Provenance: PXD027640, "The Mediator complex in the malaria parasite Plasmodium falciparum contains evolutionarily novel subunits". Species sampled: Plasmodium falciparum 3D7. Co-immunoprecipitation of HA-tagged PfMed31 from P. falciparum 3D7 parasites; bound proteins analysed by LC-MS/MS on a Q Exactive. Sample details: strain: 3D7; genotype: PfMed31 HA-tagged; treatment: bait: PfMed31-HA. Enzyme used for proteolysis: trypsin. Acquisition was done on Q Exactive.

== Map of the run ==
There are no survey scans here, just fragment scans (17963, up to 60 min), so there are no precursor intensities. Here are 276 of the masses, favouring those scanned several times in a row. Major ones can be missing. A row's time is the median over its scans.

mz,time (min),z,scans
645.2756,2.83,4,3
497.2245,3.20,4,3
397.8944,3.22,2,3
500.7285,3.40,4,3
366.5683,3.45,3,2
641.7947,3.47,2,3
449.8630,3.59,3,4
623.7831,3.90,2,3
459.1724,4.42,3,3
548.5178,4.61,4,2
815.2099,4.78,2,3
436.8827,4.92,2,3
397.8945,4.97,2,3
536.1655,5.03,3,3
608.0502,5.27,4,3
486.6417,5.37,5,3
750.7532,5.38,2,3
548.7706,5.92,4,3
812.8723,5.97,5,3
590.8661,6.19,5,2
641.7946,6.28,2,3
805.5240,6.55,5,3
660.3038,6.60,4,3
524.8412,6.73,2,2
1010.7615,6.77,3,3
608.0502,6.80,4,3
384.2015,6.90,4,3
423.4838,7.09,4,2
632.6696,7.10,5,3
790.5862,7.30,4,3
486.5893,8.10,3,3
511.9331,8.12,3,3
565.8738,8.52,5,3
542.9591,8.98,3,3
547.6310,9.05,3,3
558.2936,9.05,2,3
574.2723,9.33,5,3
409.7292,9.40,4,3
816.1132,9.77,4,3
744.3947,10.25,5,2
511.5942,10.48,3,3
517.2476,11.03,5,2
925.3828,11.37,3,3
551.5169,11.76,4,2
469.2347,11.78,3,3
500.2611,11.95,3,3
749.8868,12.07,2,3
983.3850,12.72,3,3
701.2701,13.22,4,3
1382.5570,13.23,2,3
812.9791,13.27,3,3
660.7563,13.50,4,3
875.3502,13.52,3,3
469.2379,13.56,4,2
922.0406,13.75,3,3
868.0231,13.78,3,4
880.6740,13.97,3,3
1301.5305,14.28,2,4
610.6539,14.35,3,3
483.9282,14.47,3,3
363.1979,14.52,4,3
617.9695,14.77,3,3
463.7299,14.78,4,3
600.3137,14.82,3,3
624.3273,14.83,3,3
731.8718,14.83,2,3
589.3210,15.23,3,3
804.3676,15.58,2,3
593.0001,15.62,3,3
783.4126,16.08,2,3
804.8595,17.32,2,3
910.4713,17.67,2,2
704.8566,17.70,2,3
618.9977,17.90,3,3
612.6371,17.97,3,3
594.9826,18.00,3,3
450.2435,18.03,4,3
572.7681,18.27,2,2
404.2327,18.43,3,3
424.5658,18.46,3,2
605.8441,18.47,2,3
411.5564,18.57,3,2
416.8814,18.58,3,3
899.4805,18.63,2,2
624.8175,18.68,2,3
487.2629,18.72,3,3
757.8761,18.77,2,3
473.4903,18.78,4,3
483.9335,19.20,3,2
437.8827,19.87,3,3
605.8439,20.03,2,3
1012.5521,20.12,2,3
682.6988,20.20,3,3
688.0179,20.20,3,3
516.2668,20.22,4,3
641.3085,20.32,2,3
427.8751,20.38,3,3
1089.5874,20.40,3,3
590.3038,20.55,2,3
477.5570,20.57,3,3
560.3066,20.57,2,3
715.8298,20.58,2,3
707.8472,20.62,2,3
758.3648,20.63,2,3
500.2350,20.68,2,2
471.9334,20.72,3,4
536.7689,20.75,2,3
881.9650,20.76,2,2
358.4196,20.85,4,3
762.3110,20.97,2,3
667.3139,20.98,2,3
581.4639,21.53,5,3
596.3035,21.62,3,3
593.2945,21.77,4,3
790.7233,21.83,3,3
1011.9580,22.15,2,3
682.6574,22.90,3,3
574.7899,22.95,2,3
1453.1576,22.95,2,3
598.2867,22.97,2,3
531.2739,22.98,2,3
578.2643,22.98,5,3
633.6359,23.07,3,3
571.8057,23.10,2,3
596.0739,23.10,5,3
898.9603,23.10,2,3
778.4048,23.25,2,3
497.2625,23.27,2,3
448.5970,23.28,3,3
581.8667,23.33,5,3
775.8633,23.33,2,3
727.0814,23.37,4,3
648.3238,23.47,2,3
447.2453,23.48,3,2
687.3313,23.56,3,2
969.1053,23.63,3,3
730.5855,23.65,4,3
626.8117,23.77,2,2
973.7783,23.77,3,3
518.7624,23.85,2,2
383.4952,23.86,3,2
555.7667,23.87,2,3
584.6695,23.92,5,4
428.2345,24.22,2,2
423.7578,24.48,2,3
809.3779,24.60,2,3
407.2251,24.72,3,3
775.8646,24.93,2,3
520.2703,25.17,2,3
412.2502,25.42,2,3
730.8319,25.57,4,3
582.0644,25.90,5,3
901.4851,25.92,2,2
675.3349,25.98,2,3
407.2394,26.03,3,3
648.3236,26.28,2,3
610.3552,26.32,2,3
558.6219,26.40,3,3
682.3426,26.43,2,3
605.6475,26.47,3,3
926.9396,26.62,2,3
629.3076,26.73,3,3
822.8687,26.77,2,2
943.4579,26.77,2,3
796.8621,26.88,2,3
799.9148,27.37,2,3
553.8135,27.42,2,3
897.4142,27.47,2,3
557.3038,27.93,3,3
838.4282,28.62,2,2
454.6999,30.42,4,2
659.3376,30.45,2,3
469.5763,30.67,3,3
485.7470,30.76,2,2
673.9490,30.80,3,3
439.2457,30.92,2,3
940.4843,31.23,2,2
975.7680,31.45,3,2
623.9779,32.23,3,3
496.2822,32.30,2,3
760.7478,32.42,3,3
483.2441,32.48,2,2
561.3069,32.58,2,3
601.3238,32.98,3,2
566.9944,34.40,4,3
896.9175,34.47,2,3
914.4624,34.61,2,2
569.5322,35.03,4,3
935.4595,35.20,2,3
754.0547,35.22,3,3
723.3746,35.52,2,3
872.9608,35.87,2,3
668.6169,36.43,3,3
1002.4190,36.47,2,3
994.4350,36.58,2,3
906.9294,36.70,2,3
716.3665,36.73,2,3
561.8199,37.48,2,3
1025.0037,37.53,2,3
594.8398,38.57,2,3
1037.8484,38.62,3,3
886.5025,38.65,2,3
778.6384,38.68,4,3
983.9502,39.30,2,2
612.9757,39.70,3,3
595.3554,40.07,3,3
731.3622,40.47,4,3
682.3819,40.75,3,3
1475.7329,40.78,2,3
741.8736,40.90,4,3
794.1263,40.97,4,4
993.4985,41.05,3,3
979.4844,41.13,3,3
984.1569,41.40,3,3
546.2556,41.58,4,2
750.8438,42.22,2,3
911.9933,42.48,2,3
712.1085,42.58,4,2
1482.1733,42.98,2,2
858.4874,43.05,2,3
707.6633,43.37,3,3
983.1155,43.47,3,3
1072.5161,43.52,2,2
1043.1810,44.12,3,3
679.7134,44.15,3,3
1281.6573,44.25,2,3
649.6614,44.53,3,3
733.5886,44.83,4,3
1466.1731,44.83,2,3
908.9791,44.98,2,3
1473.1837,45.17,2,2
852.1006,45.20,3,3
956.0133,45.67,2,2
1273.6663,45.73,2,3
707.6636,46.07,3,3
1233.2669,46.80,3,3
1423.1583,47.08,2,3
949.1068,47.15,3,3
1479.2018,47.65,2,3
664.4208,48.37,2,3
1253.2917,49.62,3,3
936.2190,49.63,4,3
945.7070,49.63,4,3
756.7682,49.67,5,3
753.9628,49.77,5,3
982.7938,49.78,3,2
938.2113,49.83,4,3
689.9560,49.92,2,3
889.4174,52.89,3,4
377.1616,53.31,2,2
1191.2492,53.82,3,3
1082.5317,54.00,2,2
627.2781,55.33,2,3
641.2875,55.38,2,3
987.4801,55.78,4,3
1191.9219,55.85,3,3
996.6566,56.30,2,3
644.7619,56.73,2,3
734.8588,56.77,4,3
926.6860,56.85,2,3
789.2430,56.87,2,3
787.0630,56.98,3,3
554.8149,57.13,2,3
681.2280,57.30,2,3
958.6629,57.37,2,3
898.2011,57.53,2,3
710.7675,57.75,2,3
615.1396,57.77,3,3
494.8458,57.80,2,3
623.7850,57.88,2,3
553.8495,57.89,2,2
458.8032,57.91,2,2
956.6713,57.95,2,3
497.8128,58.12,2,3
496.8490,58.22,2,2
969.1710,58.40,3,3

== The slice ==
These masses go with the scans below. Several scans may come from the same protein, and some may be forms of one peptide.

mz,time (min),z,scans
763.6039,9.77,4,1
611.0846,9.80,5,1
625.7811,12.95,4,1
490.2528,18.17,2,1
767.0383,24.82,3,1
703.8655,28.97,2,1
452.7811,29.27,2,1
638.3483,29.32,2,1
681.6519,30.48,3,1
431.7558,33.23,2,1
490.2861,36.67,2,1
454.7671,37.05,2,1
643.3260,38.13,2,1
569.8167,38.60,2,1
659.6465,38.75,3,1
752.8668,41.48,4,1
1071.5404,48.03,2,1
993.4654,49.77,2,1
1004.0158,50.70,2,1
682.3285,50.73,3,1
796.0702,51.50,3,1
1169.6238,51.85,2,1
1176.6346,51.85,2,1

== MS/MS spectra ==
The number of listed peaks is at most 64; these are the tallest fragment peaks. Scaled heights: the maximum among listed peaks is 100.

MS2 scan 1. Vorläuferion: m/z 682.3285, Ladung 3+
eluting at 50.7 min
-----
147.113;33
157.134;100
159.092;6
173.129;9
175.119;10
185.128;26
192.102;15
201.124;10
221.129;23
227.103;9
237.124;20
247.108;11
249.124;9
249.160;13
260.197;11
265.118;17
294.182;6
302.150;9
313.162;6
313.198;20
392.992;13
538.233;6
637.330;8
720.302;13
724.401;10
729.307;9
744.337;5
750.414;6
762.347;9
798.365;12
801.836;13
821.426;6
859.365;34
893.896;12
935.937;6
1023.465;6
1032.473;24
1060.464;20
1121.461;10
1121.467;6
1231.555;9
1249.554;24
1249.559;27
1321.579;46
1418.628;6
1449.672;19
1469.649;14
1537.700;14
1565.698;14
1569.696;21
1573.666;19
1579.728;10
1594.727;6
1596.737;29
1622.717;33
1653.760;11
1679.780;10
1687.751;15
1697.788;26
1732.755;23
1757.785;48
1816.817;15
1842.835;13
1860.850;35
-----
Best match: ALYTFSLPEFNPFGYLK plus a calcium ion in place of two protons (+37.947 Da), site not determined (prob. 90%)
Protein: Zinc finger (CCCH type) protein, putative (PF3D7_1315400, A0A5K1K8E3)
Fragment ions: 147.113 -> y1 | 260.197 -> y2 | 724.401 -> y6 | 1249.559 -> y10 | 1449.672 -> y12 | 1596.737 -> y13 | 1697.788 -> y14 | 1860.850 -> y15 | 185.128 -> b2 | 1060.464 -> b9 | 1321.579 -> b11 | 1418.628 -> b12 | 1565.698 -> b13 | 1622.717 -> b14 | 821.426 -> y7-NH3 | 1231.555 -> y10-H2O | 1679.780 -> y14-H2O | 1842.835 -> y15-H2O | 157.134 -> a2 | 1032.473 -> a9 | 1537.700 -> a13 | 1594.727 -> a14 | 173.129 -> int(SL-CO) | 201.124 -> int(SL) | 221.129 -> int(TF-CO) | 237.124 -> int(YT-CO) | 247.108 -> int(YT-H2O) | 249.124 -> int(TF) | 265.118 -> int(YT) | 302.150 -> int(PFG)

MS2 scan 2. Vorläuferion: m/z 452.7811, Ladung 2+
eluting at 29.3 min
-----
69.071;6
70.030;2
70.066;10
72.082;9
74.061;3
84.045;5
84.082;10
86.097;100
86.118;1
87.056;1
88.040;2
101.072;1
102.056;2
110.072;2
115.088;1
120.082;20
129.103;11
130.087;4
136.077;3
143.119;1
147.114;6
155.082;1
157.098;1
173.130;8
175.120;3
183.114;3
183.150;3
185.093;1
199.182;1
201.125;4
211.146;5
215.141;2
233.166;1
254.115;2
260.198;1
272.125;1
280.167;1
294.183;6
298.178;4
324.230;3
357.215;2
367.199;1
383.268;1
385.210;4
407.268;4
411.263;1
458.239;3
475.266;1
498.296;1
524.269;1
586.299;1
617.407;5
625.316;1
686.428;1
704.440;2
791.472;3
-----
Best match: ISSPLIFK (prob. 90%)
Protein: rRNA adenine N(6)-methyltransferase (PF3D7_1415800, Q8ILT8)
Fragment ions: 147.114 -> y1 | 294.183 -> y2 | 407.268 -> y3 | 617.407 -> y5 | 704.440 -> y6 | 791.472 -> y7 | 201.125 -> b2 | 385.210 -> b4 | 498.296 -> b5 | 129.103 -> y1-H2O | 130.087 -> y1-NH3 | 686.428 -> y6-H2O | 183.114 -> b2-H2O | 367.199 -> b4-H2O | 173.130 -> a2 | 357.215 -> a4 | 157.098 -> int(SP-CO) | 183.150 -> int(PL-CO) | 185.093 -> int(SP) | 211.146 -> int(PL) | 254.115 -> int(SSP-H2O) | 272.125 -> int(SSP) | 280.167 -> int(SPL-H2O) | 298.178 -> int(SPL) | 324.230 -> int(PLI) | 411.263 -> int(SPLI) | 70.066 -> imm. P | 84.082 -> imm. K-NH3 | 86.097 -> imm. L/I | 120.082 -> imm. F

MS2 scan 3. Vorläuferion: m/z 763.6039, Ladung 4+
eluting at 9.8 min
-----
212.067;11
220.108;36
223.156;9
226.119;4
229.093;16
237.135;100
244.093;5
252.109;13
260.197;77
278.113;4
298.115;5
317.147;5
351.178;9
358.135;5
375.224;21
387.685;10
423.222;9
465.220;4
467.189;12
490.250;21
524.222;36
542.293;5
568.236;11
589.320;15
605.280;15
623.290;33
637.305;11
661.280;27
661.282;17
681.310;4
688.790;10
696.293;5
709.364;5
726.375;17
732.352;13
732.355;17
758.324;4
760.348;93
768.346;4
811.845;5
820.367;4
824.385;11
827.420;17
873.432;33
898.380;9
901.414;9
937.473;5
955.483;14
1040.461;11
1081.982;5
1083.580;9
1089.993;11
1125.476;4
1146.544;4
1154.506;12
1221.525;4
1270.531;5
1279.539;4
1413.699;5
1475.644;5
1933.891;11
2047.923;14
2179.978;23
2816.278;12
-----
Best match: VHNNSAHIMNNENYNTDKQTHVDDIK (prob. 99%)
Protein: NTF2 domain-containing protein (PF3D7_1423700, Q8ILL5)
Fragment ions: 260.197 -> y2 | 375.224 -> y3 | 490.250 -> y4 | 589.320 -> y5 | 726.375 -> y6 | 827.420 -> y7 | 955.483 -> y8 | 1083.580 -> y9 | 542.293 -> y9++ | 1413.699 -> y12 | 1933.891 -> y16 | 2047.923 -> y17 | 1089.993 -> y18++ | 237.135 -> b2 | 351.178 -> b3 | 465.220 -> b4 | 623.290 -> b6 | 760.348 -> b7 | 873.432 -> b8 | 681.310 -> b12++ | 1475.644 -> b13 | 937.473 -> y8-H2O | 901.414 -> y15-H2O++ | 605.280 -> b6-H2O | 1154.506 -> b20-H2O++ | 732.355 -> a7 | 229.093 -> int(NN) | 244.093 -> int(NE) | 252.109 -> int(HN) | 278.113 -> int(NY) | 358.135 -> int(NNE) | 467.189 -> int(HVDD)

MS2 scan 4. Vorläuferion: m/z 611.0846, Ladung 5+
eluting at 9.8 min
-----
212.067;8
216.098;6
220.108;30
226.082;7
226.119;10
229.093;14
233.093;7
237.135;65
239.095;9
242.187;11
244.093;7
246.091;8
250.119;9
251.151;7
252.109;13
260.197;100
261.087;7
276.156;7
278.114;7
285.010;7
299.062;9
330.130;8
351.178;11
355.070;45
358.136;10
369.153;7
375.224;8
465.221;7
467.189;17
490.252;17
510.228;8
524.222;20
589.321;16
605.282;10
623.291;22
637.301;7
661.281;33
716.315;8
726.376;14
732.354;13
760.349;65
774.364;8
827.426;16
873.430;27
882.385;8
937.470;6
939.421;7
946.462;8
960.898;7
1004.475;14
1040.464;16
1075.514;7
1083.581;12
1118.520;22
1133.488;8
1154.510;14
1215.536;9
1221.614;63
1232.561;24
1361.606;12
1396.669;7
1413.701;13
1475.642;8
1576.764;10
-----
The same neutral mass as scan 3, at another charge and at about the same time. Shared peaks include that scan's y2, y3, y4, y5, y6, y7, y9 and y12.
Best match: VHNNSAHIMNNENYNTDKQTHVDDIK (prob. 99%)
Protein: NTF2 domain-containing protein (PF3D7_1423700, Q8ILL5)
Fragment ions: 260.197 -> y2 | 375.224 -> y3 | 490.252 -> y4 | 589.321 -> y5 | 726.376 -> y6 | 827.426 -> y7 | 1083.581 -> y9 | 1413.701 -> y12 | 1576.764 -> y13 | 237.135 -> b2 | 351.178 -> b3 | 465.221 -> b4 | 623.291 -> b6 | 760.349 -> b7 | 873.430 -> b8 | 1004.475 -> b9 | 1118.520 -> b10 | 1232.561 -> b11 | 1361.606 -> b12 | 1475.642 -> b13 | 242.187 -> y2-H2O | 937.470 -> y8-H2O | 1396.669 -> y12-NH3 | 605.282 -> b6-H2O | 1215.536 -> b11-NH3 | 1154.510 -> b20-H2O++ | 732.354 -> a7 | 216.098 -> int(NT) | 226.082 -> int(NE-H2O) | 229.093 -> int(NN) | 244.093 -> int(NE) | 246.091 -> int(MN) | 250.119 -> int(NY-CO) | 251.151 -> int(HI) | 252.109 -> int(HN) | 278.114 -> int(NY) | 330.130 -> int(VDD) | 358.136 -> int(NNE) | 467.189 -> int(HVDD)

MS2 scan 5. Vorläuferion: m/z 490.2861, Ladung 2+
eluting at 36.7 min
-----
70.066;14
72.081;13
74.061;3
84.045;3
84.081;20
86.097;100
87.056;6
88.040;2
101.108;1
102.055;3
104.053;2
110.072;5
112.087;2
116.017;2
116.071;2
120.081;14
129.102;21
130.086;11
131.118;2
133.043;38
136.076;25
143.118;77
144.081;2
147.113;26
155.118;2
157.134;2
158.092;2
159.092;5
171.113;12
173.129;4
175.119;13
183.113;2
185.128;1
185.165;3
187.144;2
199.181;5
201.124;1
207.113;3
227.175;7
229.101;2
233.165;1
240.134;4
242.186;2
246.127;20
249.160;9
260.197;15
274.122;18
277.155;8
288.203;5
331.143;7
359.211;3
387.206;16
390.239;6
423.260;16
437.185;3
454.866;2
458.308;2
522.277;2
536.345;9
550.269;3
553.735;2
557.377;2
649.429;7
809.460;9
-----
Best match: GLC[Carbamidomethyl]LIYLK (prob. 99%)
Protein: Thioredoxin-like mero protein (PF3D7_1104400, Q8IIV8)
Fragment ions: 147.113 -> y1 | 260.197 -> y2 | 423.260 -> y3 | 536.345 -> y4 | 649.429 -> y5 | 809.460 -> y6 | 171.113 -> b2 | 331.143 -> b3 | 129.102 -> y1-H2O | 130.086 -> y1-NH3 | 242.186 -> y2-H2O | 143.118 -> a2 | 199.181 -> int(LI-CO) | 227.175 -> int(LI) | 246.127 -> int(LC[Carbamidomethyl]-CO) | 249.160 -> int(IY-CO) | 274.122 -> int(LC[Carbamidomethyl]) | 277.155 -> int(IY) | 387.206 -> int(LC[Carbamidomethyl]L) | 390.239 -> int(LIY) | 550.269 -> int(C[Carbamidomethyl]LIY) | 84.081 -> imm. K-NH3 | 86.097 -> imm. L/I | 101.108 -> imm. K | 133.043 -> imm. C(cam) | 136.076 -> imm. Y

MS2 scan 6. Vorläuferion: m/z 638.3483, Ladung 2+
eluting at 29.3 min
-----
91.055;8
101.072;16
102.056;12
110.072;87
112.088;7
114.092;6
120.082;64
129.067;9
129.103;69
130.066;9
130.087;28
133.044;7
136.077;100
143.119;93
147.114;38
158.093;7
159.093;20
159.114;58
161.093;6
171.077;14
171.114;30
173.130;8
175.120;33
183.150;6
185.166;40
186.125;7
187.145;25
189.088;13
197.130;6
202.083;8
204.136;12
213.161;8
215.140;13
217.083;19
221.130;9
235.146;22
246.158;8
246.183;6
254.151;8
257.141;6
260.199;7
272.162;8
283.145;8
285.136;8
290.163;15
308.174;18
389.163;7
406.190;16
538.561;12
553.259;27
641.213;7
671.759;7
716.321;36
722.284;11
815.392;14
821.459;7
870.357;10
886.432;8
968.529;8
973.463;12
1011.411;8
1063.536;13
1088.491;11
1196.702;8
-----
Best match: GIHFFNISNVK (prob. 99%)
Protein: rRNA adenine N(6)-methyltransferase (PF3D7_1415800, Q8ILT8)
Fragment ions: 147.114 -> y1 | 246.183 -> y2 | 821.459 -> y7 | 968.529 -> y8 | 171.114 -> b2 | 308.174 -> b3 | 129.103 -> y1-H2O | 130.087 -> y1-NH3 | 272.162 -> y5-NH3++ | 290.163 -> b3-H2O | 143.119 -> a2 | 110.072 -> imm. H | 120.082 -> imm. F

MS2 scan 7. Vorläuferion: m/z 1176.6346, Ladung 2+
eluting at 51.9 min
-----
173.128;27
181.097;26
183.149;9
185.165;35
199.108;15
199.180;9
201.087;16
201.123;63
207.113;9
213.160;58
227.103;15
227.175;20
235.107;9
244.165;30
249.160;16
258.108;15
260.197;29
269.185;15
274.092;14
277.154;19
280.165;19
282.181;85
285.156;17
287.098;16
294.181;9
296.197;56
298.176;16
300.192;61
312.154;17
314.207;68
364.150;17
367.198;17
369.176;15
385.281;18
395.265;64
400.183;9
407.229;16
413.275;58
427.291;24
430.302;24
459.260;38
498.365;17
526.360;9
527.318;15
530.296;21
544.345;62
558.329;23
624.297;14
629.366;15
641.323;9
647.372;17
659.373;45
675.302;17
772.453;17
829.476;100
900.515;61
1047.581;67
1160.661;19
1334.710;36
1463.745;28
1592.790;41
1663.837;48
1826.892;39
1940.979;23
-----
Best match: VLSLLYAEEC[Propionamide]IFAGLDNGLIK (prob. 90%)
Protein: Zinc finger (CCCH type) protein, putative (PF3D7_1315400, A0A5K1K8E3)
Fragment ions: 260.197 -> y2 | 430.302 -> y4 | 544.345 -> y5 | 659.373 -> y6 | 772.453 -> y7 | 829.476 -> y8 | 900.515 -> y9 | 1047.581 -> y10 | 1160.661 -> y11 | 1334.710 -> y12 | 1463.745 -> y13 | 1592.790 -> y14 | 1663.837 -> y15 | 1826.892 -> y16 | 213.160 -> b2 | 300.192 -> b3 | 413.275 -> b4 | 526.360 -> b5 | 527.318 -> y5-NH3 | 282.181 -> b3-H2O | 395.265 -> b4-H2O | 185.165 -> a2 | 385.281 -> a4 | 498.365 -> a5 | 173.128 -> int(LS-CO) | 199.180 -> int(LL-CO) | 201.087 -> int(AE) | 201.123 -> int(LS) | 207.113 -> int(YA-CO) | 227.175 -> int(LL) | 235.107 -> int(YA) | 249.160 -> int(LY-CO) | 277.154 -> int(LY) | 285.156 -> int(NGL) | 287.098 -> int(DNG) | 296.197 -> int(LSL-H2O) | 314.207 -> int(LSL) | 364.150 -> int(YAE) | 400.183 -> int(GLDN) | 427.291 -> int(LSLL)

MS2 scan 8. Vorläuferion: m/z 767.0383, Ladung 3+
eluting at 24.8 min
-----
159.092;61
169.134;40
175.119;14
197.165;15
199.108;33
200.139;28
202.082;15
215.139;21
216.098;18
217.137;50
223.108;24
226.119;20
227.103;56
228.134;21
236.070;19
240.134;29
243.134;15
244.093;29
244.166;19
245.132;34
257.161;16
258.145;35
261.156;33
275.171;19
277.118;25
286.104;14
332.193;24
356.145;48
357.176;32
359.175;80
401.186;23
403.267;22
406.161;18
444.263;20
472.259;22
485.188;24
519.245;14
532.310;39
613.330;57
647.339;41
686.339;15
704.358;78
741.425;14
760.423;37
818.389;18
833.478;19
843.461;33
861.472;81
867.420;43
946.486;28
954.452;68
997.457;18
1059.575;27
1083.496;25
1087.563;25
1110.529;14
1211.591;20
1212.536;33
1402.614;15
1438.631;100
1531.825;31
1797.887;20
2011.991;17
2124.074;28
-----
Best match: KIEFELTPEEESYGDEKQK (prob. 99%)
Protein: Zinc finger (CCCH type) protein, putative (PF3D7_1315400, A0A5K1K8E3)
Fragment ions: 275.171 -> y2 | 403.267 -> y3 | 532.310 -> y4 | 704.358 -> y6 | 867.420 -> y7 | 954.452 -> y8 | 1083.496 -> y9 | 1212.536 -> y10 | 1438.631 -> y12 | 647.339 -> b5 | 760.423 -> b6 | 861.472 -> b7 | 1087.563 -> b9 | 257.161 -> y2-H2O | 258.145 -> y2-NH3 | 843.461 -> b7-H2O | 833.478 -> a7 | 1059.575 -> a9 | 356.145 -> int(PEE) | 406.161 -> int(EFE) | 485.188 -> int(PEEE) | 519.245 -> int(IEFE)

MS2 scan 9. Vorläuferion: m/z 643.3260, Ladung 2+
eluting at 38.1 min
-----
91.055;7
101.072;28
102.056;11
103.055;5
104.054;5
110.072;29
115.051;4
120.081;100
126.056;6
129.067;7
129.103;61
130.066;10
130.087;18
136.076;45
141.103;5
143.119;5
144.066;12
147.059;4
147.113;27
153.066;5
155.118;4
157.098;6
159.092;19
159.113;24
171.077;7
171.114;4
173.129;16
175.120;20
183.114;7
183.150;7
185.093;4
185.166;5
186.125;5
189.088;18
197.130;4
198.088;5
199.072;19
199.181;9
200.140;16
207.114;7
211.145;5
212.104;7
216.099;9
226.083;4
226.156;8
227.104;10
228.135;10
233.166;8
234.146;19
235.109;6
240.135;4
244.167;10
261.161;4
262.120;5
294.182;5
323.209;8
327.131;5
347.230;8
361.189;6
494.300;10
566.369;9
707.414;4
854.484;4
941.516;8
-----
Best match: DTQSFNVFLSK (prob. 99%)
Protein: Thioredoxin-like mero protein (PF3D7_1104400, Q8IIV8)
Fragment ions: 147.113 -> y1 | 234.146 -> y2 | 347.230 -> y3 | 494.300 -> y4 | 707.414 -> y6 | 854.484 -> y7 | 941.516 -> y8 | 129.103 -> y1-H2O | 130.087 -> y1-NH3 | 199.072 -> b2-H2O | 327.131 -> b3-H2O | 189.088 -> a2 | 361.189 -> int(FNV) | 101.072 -> imm. Q | 120.081 -> imm. F

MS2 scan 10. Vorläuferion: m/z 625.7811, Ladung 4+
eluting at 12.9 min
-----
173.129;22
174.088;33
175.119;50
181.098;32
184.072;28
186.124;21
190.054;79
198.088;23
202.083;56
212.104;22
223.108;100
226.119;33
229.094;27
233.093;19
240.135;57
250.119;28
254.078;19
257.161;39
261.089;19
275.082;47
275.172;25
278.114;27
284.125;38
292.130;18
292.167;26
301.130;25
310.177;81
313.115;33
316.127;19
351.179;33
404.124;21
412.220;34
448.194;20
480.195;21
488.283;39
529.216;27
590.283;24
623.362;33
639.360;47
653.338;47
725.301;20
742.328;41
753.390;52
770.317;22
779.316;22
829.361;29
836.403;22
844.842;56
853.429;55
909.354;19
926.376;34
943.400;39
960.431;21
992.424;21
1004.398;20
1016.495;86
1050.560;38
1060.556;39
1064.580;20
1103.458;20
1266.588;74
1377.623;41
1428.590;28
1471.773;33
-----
Best match: NSNVHYNNYQSYYNNHNVQK (prob. 99%)
Protein: NTF2 domain-containing protein (PF3D7_1423700, Q8ILL5)
Fragment ions: 275.172 -> y2 | 488.283 -> y4 | 853.429 -> y7 | 1016.495 -> y8 | 590.283 -> y9++ | 1266.588 -> y10 | 202.083 -> b2 | 316.127 -> b3 | 829.361 -> b7 | 943.400 -> b8 | 257.161 -> y2-H2O | 836.403 -> y7-NH3 | 1377.623 -> y11-NH3 | 184.072 -> b2-H2O | 926.376 -> b8-NH3 | 174.088 -> a2 | 351.179 -> int(NVH) | 480.195 -> int(NNHN) | 529.216 -> int(HYNN)

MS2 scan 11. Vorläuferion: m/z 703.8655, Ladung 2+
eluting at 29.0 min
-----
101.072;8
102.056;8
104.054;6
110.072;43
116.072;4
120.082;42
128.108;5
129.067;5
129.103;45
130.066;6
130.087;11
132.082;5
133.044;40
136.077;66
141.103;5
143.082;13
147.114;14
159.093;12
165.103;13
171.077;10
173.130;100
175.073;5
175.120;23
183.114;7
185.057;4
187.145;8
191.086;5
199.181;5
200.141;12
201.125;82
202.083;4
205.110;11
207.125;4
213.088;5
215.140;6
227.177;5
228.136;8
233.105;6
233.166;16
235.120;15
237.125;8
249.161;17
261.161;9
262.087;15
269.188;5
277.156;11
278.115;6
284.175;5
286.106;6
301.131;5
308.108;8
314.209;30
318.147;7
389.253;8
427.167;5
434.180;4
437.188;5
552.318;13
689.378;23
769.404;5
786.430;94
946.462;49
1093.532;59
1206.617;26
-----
Best match: SIIFC[Carbamidomethyl]PHYTLR (prob. 99%)
Protein: Zinc finger (CCCH type) protein, putative (PF3D7_1315400, A0A5K1K8E3)
Fragment ions: 175.120 -> y1 | 389.253 -> y3 | 552.318 -> y4 | 689.378 -> y5 | 786.430 -> y6 | 946.462 -> y7 | 1093.532 -> y8 | 1206.617 -> y9 | 201.125 -> b2 | 314.209 -> b3 | 769.404 -> y6-NH3 | 183.114 -> b2-H2O | 173.130 -> a2 | 187.145 -> int(TL-CO) | 199.181 -> int(II-CO) | 207.125 -> int(PH-CO) | 215.140 -> int(TL) | 227.177 -> int(II) | 233.166 -> int(IF-CO) | 235.120 -> int(PH) | 261.161 -> int(IF) | 301.131 -> int(HY) | 308.108 -> int(FC[Carbamidomethyl]) | 110.072 -> imm. H | 120.082 -> imm. F | 133.044 -> imm. C(cam) | 136.077 -> imm. Y

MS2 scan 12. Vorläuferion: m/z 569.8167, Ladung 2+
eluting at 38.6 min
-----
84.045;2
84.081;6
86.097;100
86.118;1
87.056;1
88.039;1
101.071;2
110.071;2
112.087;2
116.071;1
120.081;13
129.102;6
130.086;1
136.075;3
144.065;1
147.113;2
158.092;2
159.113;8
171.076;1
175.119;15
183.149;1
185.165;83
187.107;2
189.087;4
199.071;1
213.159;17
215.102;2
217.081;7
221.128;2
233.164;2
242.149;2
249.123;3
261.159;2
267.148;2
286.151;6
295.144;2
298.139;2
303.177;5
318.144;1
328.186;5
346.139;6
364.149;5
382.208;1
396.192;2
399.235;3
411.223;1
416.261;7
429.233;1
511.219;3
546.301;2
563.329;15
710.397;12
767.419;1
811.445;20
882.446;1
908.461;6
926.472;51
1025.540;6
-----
Best match: LVDTFFLQR (prob. 99%)
Protein: Zinc finger (CCCH type) protein, putative (PF3D7_1315400, A0A5K1K8E3)
Fragment ions: 175.119 -> y1 | 303.177 -> y2 | 416.261 -> y3 | 563.329 -> y4 | 710.397 -> y5 | 811.445 -> y6 | 926.472 -> y7 | 1025.540 -> y8 | 213.159 -> b2 | 328.186 -> b3 | 429.233 -> b4 | 158.092 -> y1-NH3 | 286.151 -> y2-NH3 | 399.235 -> y3-NH3 | 546.301 -> y4-NH3 | 908.461 -> y7-H2O | 411.223 -> b4-H2O | 185.165 -> a2 | 187.107 -> int(VD-CO) | 189.087 -> int(DT-CO) | 199.071 -> int(DT-H2O) | 215.102 -> int(VD) | 217.081 -> int(DT) | 221.128 -> int(TF-CO) | 233.164 -> int(FL-CO) | 242.149 -> int(LQ) | 249.123 -> int(TF) | 261.159 -> int(FL) | 267.148 -> int(FF-CO) | 295.144 -> int(FF) | 346.139 -> int(DTF-H2O) | 364.149 -> int(DTF) | 396.192 -> int(TFF) | 511.219 -> int(DTFF) | 84.045 -> imm. Q-NH3 | 86.097 -> imm. L/I | 88.039 -> imm. D | 101.071 -> imm. Q | 112.087 -> imm. R-NH3 | 120.081 -> imm. F

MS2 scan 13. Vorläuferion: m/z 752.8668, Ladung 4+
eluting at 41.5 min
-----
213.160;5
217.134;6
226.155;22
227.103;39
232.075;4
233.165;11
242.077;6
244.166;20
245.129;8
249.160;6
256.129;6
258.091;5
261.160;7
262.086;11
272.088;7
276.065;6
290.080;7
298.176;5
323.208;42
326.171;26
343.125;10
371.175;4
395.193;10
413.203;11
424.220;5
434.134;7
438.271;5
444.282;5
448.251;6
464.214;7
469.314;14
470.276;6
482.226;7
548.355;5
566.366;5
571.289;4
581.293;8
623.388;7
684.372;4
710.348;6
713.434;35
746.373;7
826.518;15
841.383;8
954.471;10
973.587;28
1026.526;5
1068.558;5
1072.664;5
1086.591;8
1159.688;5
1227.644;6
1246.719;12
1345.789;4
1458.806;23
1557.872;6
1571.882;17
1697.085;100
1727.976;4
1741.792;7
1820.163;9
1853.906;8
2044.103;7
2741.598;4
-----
Best match: MKNNAVVGNIGHFDDEIQVNELFNYK (prob. 60%)
Protein: Adenosylhomocysteinase (PFE1050w, P50250), if the peptide is right
Fragment ions: 424.220 -> y3 | 571.289 -> y4 | 684.372 -> y5 | 1026.526 -> y8 | 1741.792 -> b16

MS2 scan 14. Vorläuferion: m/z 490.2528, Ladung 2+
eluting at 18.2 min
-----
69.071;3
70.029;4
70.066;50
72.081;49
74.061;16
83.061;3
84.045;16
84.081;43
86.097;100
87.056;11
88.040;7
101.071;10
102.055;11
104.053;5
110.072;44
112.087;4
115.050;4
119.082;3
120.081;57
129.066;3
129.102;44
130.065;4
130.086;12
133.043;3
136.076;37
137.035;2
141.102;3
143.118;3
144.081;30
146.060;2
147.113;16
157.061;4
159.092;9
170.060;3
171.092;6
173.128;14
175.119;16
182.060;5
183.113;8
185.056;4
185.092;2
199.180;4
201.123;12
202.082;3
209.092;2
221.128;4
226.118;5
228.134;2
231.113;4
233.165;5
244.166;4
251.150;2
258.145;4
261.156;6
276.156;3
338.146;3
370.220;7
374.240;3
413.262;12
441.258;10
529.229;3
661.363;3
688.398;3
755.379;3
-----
Best match: no peptide assigned

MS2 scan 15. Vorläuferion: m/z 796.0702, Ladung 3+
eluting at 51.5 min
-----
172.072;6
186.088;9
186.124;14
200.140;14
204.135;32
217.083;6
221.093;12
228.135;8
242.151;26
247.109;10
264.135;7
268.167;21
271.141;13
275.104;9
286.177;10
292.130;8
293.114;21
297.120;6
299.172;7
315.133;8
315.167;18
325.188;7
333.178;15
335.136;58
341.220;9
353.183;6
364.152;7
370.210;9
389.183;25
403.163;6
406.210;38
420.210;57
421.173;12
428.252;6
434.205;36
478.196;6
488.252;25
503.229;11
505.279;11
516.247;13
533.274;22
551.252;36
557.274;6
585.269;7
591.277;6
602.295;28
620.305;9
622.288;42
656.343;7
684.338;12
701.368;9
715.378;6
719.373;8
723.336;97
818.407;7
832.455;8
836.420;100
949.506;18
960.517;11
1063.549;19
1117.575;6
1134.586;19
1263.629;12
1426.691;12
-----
Best match: YGNVVSVIQYEANIITAMSEGK (prob. 99%)
Protein: Zinc finger (CCCH type) protein, putative (PF3D7_1315400, A0A5K1K8E3)
Fragment ions: 204.135 -> y2 | 333.178 -> y3 | 420.210 -> y4 | 551.252 -> y5 | 622.288 -> y6 | 723.336 -> y7 | 836.420 -> y8 | 949.506 -> y9 | 1063.549 -> y10 | 1134.586 -> y11 | 1263.629 -> y12 | 1426.691 -> y13 | 221.093 -> b2 | 335.136 -> b3 | 434.205 -> b4 | 533.274 -> b5 | 620.305 -> b6 | 719.373 -> b7 | 832.455 -> b8 | 960.517 -> b9 | 186.124 -> y2-H2O | 315.167 -> y3-H2O | 818.407 -> y8-H2O | 516.247 -> b5-NH3 | 602.295 -> b6-H2O | 701.368 -> b7-H2O | 406.210 -> a4 | 505.279 -> a5 | 172.072 -> int(GN) | 186.088 -> int(AN) | 200.140 -> int(NI-CO) | 217.083 -> int(SE) | 228.135 -> int(NI) | 242.151 -> int(IQ) | 264.135 -> int(QY-CO) | 268.167 -> int(VVS-H2O) | 271.141 -> int(GNV) | 275.104 -> int(YE-H2O) | 286.177 -> int(VVS) | 292.130 -> int(QY) | 293.114 -> int(YE) | 297.120 -> int(EAN-H2O) | 299.172 -> int(ANI) | 315.133 -> int(EAN) | 341.220 -> int(VIQ) | 364.152 -> int(YEA) | 370.210 -> int(GNVV) | 403.163 -> int(QYE-H2O) | 421.173 -> int(QYE) | 428.252 -> int(SVIQ) | 478.196 -> int(YEAN)

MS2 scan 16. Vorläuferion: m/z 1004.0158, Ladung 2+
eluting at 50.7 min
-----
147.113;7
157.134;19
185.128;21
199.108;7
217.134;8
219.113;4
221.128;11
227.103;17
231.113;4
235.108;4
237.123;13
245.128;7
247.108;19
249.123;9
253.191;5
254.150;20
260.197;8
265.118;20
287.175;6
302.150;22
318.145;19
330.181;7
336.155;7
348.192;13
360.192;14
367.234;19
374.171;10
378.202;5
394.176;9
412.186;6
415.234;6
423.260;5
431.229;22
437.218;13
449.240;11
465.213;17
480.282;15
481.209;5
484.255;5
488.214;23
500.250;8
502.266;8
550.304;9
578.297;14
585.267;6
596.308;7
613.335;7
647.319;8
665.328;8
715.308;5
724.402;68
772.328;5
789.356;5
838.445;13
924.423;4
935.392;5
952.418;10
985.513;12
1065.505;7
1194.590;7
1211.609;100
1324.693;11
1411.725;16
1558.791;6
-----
Compared with scan 1, this peptide measures about 37.95 Da lighter. Recurring here: that scan's b2, y1, y2 and y6. Moved by the same mass: scan 1's y10 to 1211.609, y12 to 1411.725, y13 to 1558.791.
Best match: ALYTFSLPEFNPFGYLK (prob. 99%)
Protein: Zinc finger (CCCH type) protein, putative (PF3D7_1315400, A0A5K1K8E3)
Fragment ions: 147.113 -> y1 | 260.197 -> y2 | 423.260 -> y3 | 480.282 -> y4 | 724.402 -> y6 | 838.445 -> y7 | 985.513 -> y8 | 1211.609 -> y10 | 1324.693 -> y11 | 1411.725 -> y12 | 1558.791 -> y13 | 185.128 -> b2 | 348.192 -> b3 | 449.240 -> b4 | 596.308 -> b5 | 1194.590 -> y10-NH3 | 330.181 -> b3-H2O | 431.229 -> b4-H2O | 578.297 -> b5-H2O | 665.328 -> b6-H2O | 157.134 -> a2 | 199.108 -> int(PE-CO) | 217.134 -> int(PF-CO) | 221.128 -> int(TF-CO) | 227.103 -> int(PE) | 231.113 -> int(TF-H2O) | 235.108 -> int(FS) | 237.123 -> int(YT-CO) | 245.128 -> int(PF) | 247.108 -> int(YT-H2O) | 249.123 -> int(TF) | 265.118 -> int(YT) | 302.150 -> int(PFG) | 318.145 -> int(TFS-H2O) | 336.155 -> int(TFS) | 360.192 -> int(LYT-H2O) | 374.171 -> int(PEF) | 378.202 -> int(LYT) | 394.176 -> int(YTF-H2O) | 412.186 -> int(YTF) | 465.213 -> int(PFGY) | 488.214 -> int(PEFN) | 585.267 -> int(PEFNP)

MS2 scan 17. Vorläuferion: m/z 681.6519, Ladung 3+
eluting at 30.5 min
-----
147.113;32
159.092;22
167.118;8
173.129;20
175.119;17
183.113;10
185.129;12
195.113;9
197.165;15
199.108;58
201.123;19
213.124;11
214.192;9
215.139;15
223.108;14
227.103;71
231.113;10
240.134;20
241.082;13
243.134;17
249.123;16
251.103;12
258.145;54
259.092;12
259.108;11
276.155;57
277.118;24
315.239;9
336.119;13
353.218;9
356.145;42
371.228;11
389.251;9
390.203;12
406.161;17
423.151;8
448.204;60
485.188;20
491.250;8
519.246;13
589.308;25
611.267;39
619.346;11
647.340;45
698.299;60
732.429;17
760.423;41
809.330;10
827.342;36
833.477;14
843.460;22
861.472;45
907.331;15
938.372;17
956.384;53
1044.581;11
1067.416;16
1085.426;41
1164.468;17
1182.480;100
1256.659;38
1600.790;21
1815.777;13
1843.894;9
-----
Against scan 8, this peptide measures about 256.16 Da lighter. Recurring here: scan 8's b5, b6 and b7. Shifted by that mass: that scan's y3 to 147.113 (y1 here), y4 to 276.155 (y2 here), y6 to 448.204 (y4 here), y7 to 611.267 (y5 here), y8 to 698.299 (y6 here).
Best match: KIEFELTPEEESYGDEK (prob. 99%)
Protein: Zinc finger (CCCH type) protein, putative (PF3D7_1315400, A0A5K1K8E3)
Fragment ions: 147.113 -> y1 | 276.155 -> y2 | 448.204 -> y4 | 611.267 -> y5 | 698.299 -> y6 | 827.342 -> y7 | 956.384 -> y8 | 1085.426 -> y9 | 1182.480 -> y10 | 371.228 -> b3 | 647.340 -> b5 | 760.423 -> b6 | 861.472 -> b7 | 258.145 -> y2-H2O | 809.330 -> y7-H2O | 938.372 -> y8-H2O | 1067.416 -> y9-H2O | 1164.468 -> y10-H2O | 353.218 -> b3-H2O | 843.460 -> b7-H2O | 214.192 -> a2 | 619.346 -> a5 | 732.429 -> a6 | 833.477 -> a7 | 199.108 -> int(TP) | 215.139 -> int(LT) | 223.108 -> int(SY-CO) | 227.103 -> int(PE) | 241.082 -> int(EE-H2O) | 243.134 -> int(IE) | 249.123 -> int(EF-CO) | 251.103 -> int(SY) | 259.092 -> int(EE) | 259.108 -> int(EF-H2O) | 277.118 -> int(EF) | 336.119 -> int(YGD) | 356.145 -> int(PEE) | 390.203 -> int(IEF) | 406.161 -> int(EFE) | 423.151 -> int(SYGD) | 485.188 -> int(PEEE) | 491.250 -> int(FELT) | 519.246 -> int(IEFE)

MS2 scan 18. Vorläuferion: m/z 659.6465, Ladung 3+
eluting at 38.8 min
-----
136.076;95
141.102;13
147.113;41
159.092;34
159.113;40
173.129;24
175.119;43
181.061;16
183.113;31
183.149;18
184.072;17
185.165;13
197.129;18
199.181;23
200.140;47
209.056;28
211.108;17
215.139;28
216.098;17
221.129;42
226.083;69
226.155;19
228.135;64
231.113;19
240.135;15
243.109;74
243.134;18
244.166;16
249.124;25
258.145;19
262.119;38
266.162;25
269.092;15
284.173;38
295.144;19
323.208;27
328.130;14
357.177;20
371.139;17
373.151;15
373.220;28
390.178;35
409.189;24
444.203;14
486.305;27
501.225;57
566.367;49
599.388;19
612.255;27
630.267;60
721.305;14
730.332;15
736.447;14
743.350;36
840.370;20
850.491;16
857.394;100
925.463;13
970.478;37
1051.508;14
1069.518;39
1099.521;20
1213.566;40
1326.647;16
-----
Best match: NQFFNLNEINIEGC[Carbamidomethyl]HK (prob. 99%)
Protein: NTF2 domain-containing protein (PF3D7_1423700, Q8ILL5)
Fragment ions: 147.113 -> y1 | 284.173 -> y2 | 444.203 -> y3 | 501.225 -> y4 | 630.267 -> y5 | 743.350 -> y6 | 857.394 -> y7 | 970.478 -> y8 | 1099.521 -> y9 | 1213.566 -> y10 | 1326.647 -> y11 | 243.109 -> b2 | 390.178 -> b3 | 266.162 -> y2-H2O | 612.255 -> y5-H2O | 840.370 -> y7-NH3 | 226.083 -> b2-NH3 | 373.151 -> b3-NH3 | 357.177 -> int(LNE) | 409.189 -> int(FFN)

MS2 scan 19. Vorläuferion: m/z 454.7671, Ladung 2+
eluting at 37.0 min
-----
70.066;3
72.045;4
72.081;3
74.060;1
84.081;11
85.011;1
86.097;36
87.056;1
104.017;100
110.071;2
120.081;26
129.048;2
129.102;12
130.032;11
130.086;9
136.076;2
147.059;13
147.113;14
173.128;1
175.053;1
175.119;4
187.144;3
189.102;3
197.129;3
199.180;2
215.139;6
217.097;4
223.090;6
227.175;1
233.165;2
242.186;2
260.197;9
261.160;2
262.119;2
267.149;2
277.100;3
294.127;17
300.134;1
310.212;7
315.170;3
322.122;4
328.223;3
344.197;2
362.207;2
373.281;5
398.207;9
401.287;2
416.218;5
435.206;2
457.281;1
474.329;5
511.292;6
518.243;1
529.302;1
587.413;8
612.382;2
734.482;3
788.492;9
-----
Best match: C[Propionamide]FLTLLK (prob. 90%)
Protein: Adenosylhomocysteinase (PFE1050w, P50250)
Fragment ions: 147.113 -> y1 | 260.197 -> y2 | 373.281 -> y3 | 474.329 -> y4 | 587.413 -> y5 | 734.482 -> y6 | 322.122 -> b2 | 435.206 -> b3 | 129.102 -> y1-H2O | 130.086 -> y1-NH3 | 242.186 -> y2-H2O | 518.243 -> b4-H2O | 147.059 -> a1 | 294.127 -> a2 | 310.212 -> int(LTL-H2O) | 328.223 -> int(LTL) | 344.197 -> int(FLT-H2O) | 362.207 -> int(FLT) | 74.060 -> imm. T | 84.081 -> imm. K-NH3 | 86.097 -> imm. L/I | 120.081 -> imm. F

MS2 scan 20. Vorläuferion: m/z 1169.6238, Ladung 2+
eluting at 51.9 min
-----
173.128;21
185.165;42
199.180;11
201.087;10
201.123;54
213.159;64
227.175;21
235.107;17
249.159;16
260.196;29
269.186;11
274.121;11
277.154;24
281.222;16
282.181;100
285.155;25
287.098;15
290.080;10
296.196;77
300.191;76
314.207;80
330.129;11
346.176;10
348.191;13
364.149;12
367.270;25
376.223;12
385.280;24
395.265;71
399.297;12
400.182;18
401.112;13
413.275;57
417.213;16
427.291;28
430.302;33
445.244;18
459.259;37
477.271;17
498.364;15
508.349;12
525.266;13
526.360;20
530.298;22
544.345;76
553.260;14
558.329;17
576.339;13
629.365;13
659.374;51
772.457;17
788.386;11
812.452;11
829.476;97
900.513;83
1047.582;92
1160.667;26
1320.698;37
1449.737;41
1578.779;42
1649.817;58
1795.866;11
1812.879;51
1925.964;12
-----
Compared with scan 7, the neutral mass is about 14.02 Da lighter. Shared peaks include scan 7's y4, y5, y6, y7, y8, y9, y10 and y11. Moved by the same mass: that scan's y12 to 1320.698, y13 to 1449.737, y14 to 1578.779, y15 to 1649.817, y16 to 1812.879.
Best match: VLSLLYAEEC[Carbamidomethyl]IFAGLDNGLIK (prob. 99%)
Protein: Zinc finger (CCCH type) protein, putative (PF3D7_1315400, A0A5K1K8E3)
Fragment ions: 260.196 -> y2 | 430.302 -> y4 | 544.345 -> y5 | 659.374 -> y6 | 772.457 -> y7 | 829.476 -> y8 | 900.513 -> y9 | 1047.582 -> y10 | 1160.667 -> y11 | 1320.698 -> y12 | 1449.737 -> y13 | 1578.779 -> y14 | 1649.817 -> y15 | 1812.879 -> y16 | 1925.964 -> y17 | 213.159 -> b2 | 300.191 -> b3 | 413.275 -> b4 | 526.360 -> b5 | 812.452 -> y8-NH3 | 1795.866 -> y16-NH3 | 282.181 -> b3-H2O | 395.265 -> b4-H2O | 508.349 -> b5-H2O | 185.165 -> a2 | 385.280 -> a4 | 498.364 -> a5 | 173.128 -> int(LS-CO) | 199.180 -> int(LL-CO) | 201.087 -> int(AE) | 201.123 -> int(LS) | 227.175 -> int(LL) | 235.107 -> int(YA) | 249.159 -> int(LY-CO) | 274.121 -> int(C[Carbamidomethyl]I) | 277.154 -> int(LY) | 285.155 -> int(NGL) | 287.098 -> int(DNG) | 290.080 -> int(EC[Carbamidomethyl]) | 296.196 -> int(LSL-H2O) | 314.207 -> int(LSL) | 330.129 -> int(AEE) | 348.191 -> int(LYA) | 364.149 -> int(YAE) | 400.182 -> int(GLDN) | 427.291 -> int(LSLL) | 477.271 -> int(SLLY)

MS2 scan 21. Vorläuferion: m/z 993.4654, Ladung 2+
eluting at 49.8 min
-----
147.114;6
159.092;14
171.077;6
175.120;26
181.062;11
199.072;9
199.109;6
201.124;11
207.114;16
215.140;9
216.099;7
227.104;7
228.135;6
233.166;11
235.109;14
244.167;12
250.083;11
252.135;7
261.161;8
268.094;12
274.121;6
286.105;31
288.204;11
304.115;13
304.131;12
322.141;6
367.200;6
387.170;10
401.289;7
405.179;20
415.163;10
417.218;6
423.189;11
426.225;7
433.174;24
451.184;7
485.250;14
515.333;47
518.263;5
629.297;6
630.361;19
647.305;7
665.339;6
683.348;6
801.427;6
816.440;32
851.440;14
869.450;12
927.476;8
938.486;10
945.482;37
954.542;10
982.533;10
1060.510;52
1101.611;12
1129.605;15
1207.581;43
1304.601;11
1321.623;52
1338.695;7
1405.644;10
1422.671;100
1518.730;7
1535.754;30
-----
Best match: ESSFLTNFDEWDNLLR (prob. 99%)
Protein: rRNA adenine N(6)-methyltransferase (PF3D7_1415800, Q8ILT8)
Fragment ions: 175.120 -> y1 | 288.204 -> y2 | 401.289 -> y3 | 515.333 -> y4 | 630.361 -> y5 | 816.440 -> y6 | 945.482 -> y7 | 1060.510 -> y8 | 1207.581 -> y9 | 1321.623 -> y10 | 1422.671 -> y11 | 1535.754 -> y12 | 304.115 -> b3 | 451.184 -> b4 | 927.476 -> y7-H2O | 1304.601 -> y10-NH3 | 1405.644 -> y11-NH3 | 1518.730 -> y12-NH3 | 199.072 -> b2-H2O | 286.105 -> b3-H2O | 433.174 -> b4-H2O | 647.305 -> b6-H2O | 423.189 -> a4 | 207.114 -> int(SF-CO) | 215.140 -> int(LT) | 216.099 -> int(TN) | 228.135 -> int(NL) | 233.166 -> int(FL-CO) | 235.109 -> int(SF) | 261.161 -> int(FL) | 304.131 -> int(SSF-H2O) | 322.141 -> int(SSF) | 159.092 -> imm. W

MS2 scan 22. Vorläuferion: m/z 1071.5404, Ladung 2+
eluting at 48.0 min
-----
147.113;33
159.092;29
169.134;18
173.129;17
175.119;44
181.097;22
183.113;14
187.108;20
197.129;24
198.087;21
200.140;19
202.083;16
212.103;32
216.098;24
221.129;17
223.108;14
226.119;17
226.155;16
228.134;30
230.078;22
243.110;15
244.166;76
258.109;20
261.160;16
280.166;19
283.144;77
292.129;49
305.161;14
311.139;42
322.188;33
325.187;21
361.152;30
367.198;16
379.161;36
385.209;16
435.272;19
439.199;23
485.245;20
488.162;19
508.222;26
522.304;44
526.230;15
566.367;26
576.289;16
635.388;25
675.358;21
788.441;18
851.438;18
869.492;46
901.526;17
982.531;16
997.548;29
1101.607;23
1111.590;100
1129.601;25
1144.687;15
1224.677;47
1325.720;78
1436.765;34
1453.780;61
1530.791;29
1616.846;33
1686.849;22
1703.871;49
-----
Best match: FYQSYQTLNQSFLSIFR (prob. 99%)
Protein: Ankyrin-repeat protein, putative (PF3D7_0627100, C6KTA7)
Fragment ions: 175.119 -> y1 | 322.188 -> y2 | 435.272 -> y3 | 522.304 -> y4 | 635.388 -> y5 | 869.492 -> y7 | 997.548 -> y8 | 1111.590 -> y9 | 1224.677 -> y10 | 1325.720 -> y11 | 1453.780 -> y12 | 1616.846 -> y13 | 1703.871 -> y14 | 311.139 -> b2 | 439.199 -> b3 | 526.230 -> b4 | 305.161 -> y2-NH3 | 1436.765 -> y12-NH3 | 1686.849 -> y14-NH3 | 508.222 -> b4-H2O | 283.144 -> a2 | 198.087 -> int(QS-H2O) | 200.140 -> int(LN-CO) | 216.098 -> int(QS) | 228.134 -> int(LN) | 243.110 -> int(NQ) | 261.160 -> int(FL) | 292.129 -> int(YQ) | 361.152 -> int(YQS-H2O) | 379.161 -> int(YQS)

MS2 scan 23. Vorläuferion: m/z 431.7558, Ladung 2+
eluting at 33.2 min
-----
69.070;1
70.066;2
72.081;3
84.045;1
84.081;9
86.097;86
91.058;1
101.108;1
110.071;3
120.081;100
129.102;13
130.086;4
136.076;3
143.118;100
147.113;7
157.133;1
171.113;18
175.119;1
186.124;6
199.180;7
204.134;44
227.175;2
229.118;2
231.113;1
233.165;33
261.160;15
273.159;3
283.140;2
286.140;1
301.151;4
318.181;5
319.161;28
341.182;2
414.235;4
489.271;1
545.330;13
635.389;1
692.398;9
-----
Best match: KSTIIDGK isolated at M+1 (prob. 25%); alternatively IFDILNK (prob. 20%)
More than one sequence is compatible with the scan.
Fragment ions (first sequence): 147.113 -> y1 | 204.134 -> y2 | 319.161 -> y3 | 545.330 -> y5 | 129.102 -> y1-H2O | 130.086 -> y1-NH3 | 186.124 -> y2-H2O | 301.151 -> y3-H2O | 414.235 -> y4-H2O | 101.108 -> a1 | 286.140 -> int(IDG) | 84.081 -> imm. K-NH3 | 86.097 -> imm. L/I

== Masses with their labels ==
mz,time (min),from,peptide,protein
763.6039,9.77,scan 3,VHNNSAHIMNNENYNTDKQTHVDDIK,NTF2 domain-containing protein (Q8ILL5)
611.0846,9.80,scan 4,VHNNSAHIMNNENYNTDKQTHVDDIK,NTF2 domain-containing protein (Q8ILL5)
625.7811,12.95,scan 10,NSNVHYNNYQSYYNNHNVQK,NTF2 domain-containing protein (Q8ILL5)
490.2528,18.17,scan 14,unknown,-
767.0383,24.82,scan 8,KIEFELTPEEESYGDEKQK,"Zinc finger (CCCH type) protein, putative (A0A5K1K8E3)"
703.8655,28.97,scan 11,SIIFC[Carbamidomethyl]PHYTLR,"Zinc finger (CCCH type) protein, putative (A0A5K1K8E3)"
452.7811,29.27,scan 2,ISSPLIFK,rRNA adenine N(6)-methyltransferase (Q8ILT8)
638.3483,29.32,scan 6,GIHFFNISNVK,rRNA adenine N(6)-methyltransferase (Q8ILT8)
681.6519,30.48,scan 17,KIEFELTPEEESYGDEK,"Zinc finger (CCCH type) protein, putative (A0A5K1K8E3)"
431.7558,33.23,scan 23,KSTIIDGK isolated at M+1 (only a guess),-
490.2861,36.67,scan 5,GLC[Carbamidomethyl]LIYLK,Thioredoxin-like mero protein (Q8IIV8)
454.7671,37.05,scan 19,C[Propionamide]FLTLLK,PFE1050w
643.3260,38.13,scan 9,DTQSFNVFLSK,Thioredoxin-like mero protein (Q8IIV8)
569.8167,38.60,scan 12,LVDTFFLQR,"Zinc finger (CCCH type) protein, putative (A0A5K1K8E3)"
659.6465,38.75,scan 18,NQFFNLNEINIEGC[Carbamidomethyl]HK,NTF2 domain-containing protein (Q8ILL5)
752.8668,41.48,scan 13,MKNNAVVGNIGHFDDEIQVNELFNYK (uncertain),"PFE1050w, if the peptide is right"
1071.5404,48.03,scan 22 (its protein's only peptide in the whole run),FYQSYQTLNQSFLSIFR,"Ankyrin-repeat protein, putative (C6KTA7) (rests on one peptide)"
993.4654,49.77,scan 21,ESSFLTNFDEWDNLLR,rRNA adenine N(6)-methyltransferase (Q8ILT8)
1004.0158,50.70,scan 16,ALYTFSLPEFNPFGYLK,"Zinc finger (CCCH type) protein, putative (A0A5K1K8E3)"
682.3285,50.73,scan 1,ALYTFSLPEFNPFGYLK with a calcium ion in place of two protons (+37.947 Da) (unlocalised),"Zinc finger (CCCH type) protein, putative (A0A5K1K8E3)"
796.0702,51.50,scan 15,YGNVVSVIQYEANIITAMSEGK,"Zinc finger (CCCH type) protein, putative (A0A5K1K8E3)"
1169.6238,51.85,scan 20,VLSLLYAEEC[Carbamidomethyl]IFAGLDNGLIK,"Zinc finger (CCCH type) protein, putative (A0A5K1K8E3)"
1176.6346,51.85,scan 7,VLSLLYAEEC[Propionamide]IFAGLDNGLIK,"Zinc finger (CCCH type) protein, putative (A0A5K1K8E3)"

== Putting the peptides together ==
- Scans 1, 7, 8, 11, 12, 15, 16, 17 and 20: 7 peptides of Zinc finger (CCCH type) protein, putative (PF3D7_1315400, A0A5K1K8E3). These scans cover residues 46-56, 73-81, 129-147, 161-181, 297-318 and 359-375 of its 419 residues.
- Scans 2, 6 and 21: 3 peptides of rRNA adenine N(6)-methyltransferase (PF3D7_1415800, Q8ILT8). These scans cover residues 174-181, 254-269 and 349-359 of its 381 residues.
- Scans 3, 4, 10 and 18: 3 peptides of NTF2 domain-containing protein (PF3D7_1423700, Q8ILL5). These scans cover residues 331-350, 683-708 and 740-755 of its 1558 residues.
- Scans 5 and 9: 2 peptides of Thioredoxin-like mero protein (PF3D7_1104400, Q8IIV8). These scans cover residues 157-167 and 296-303 of its 424 residues.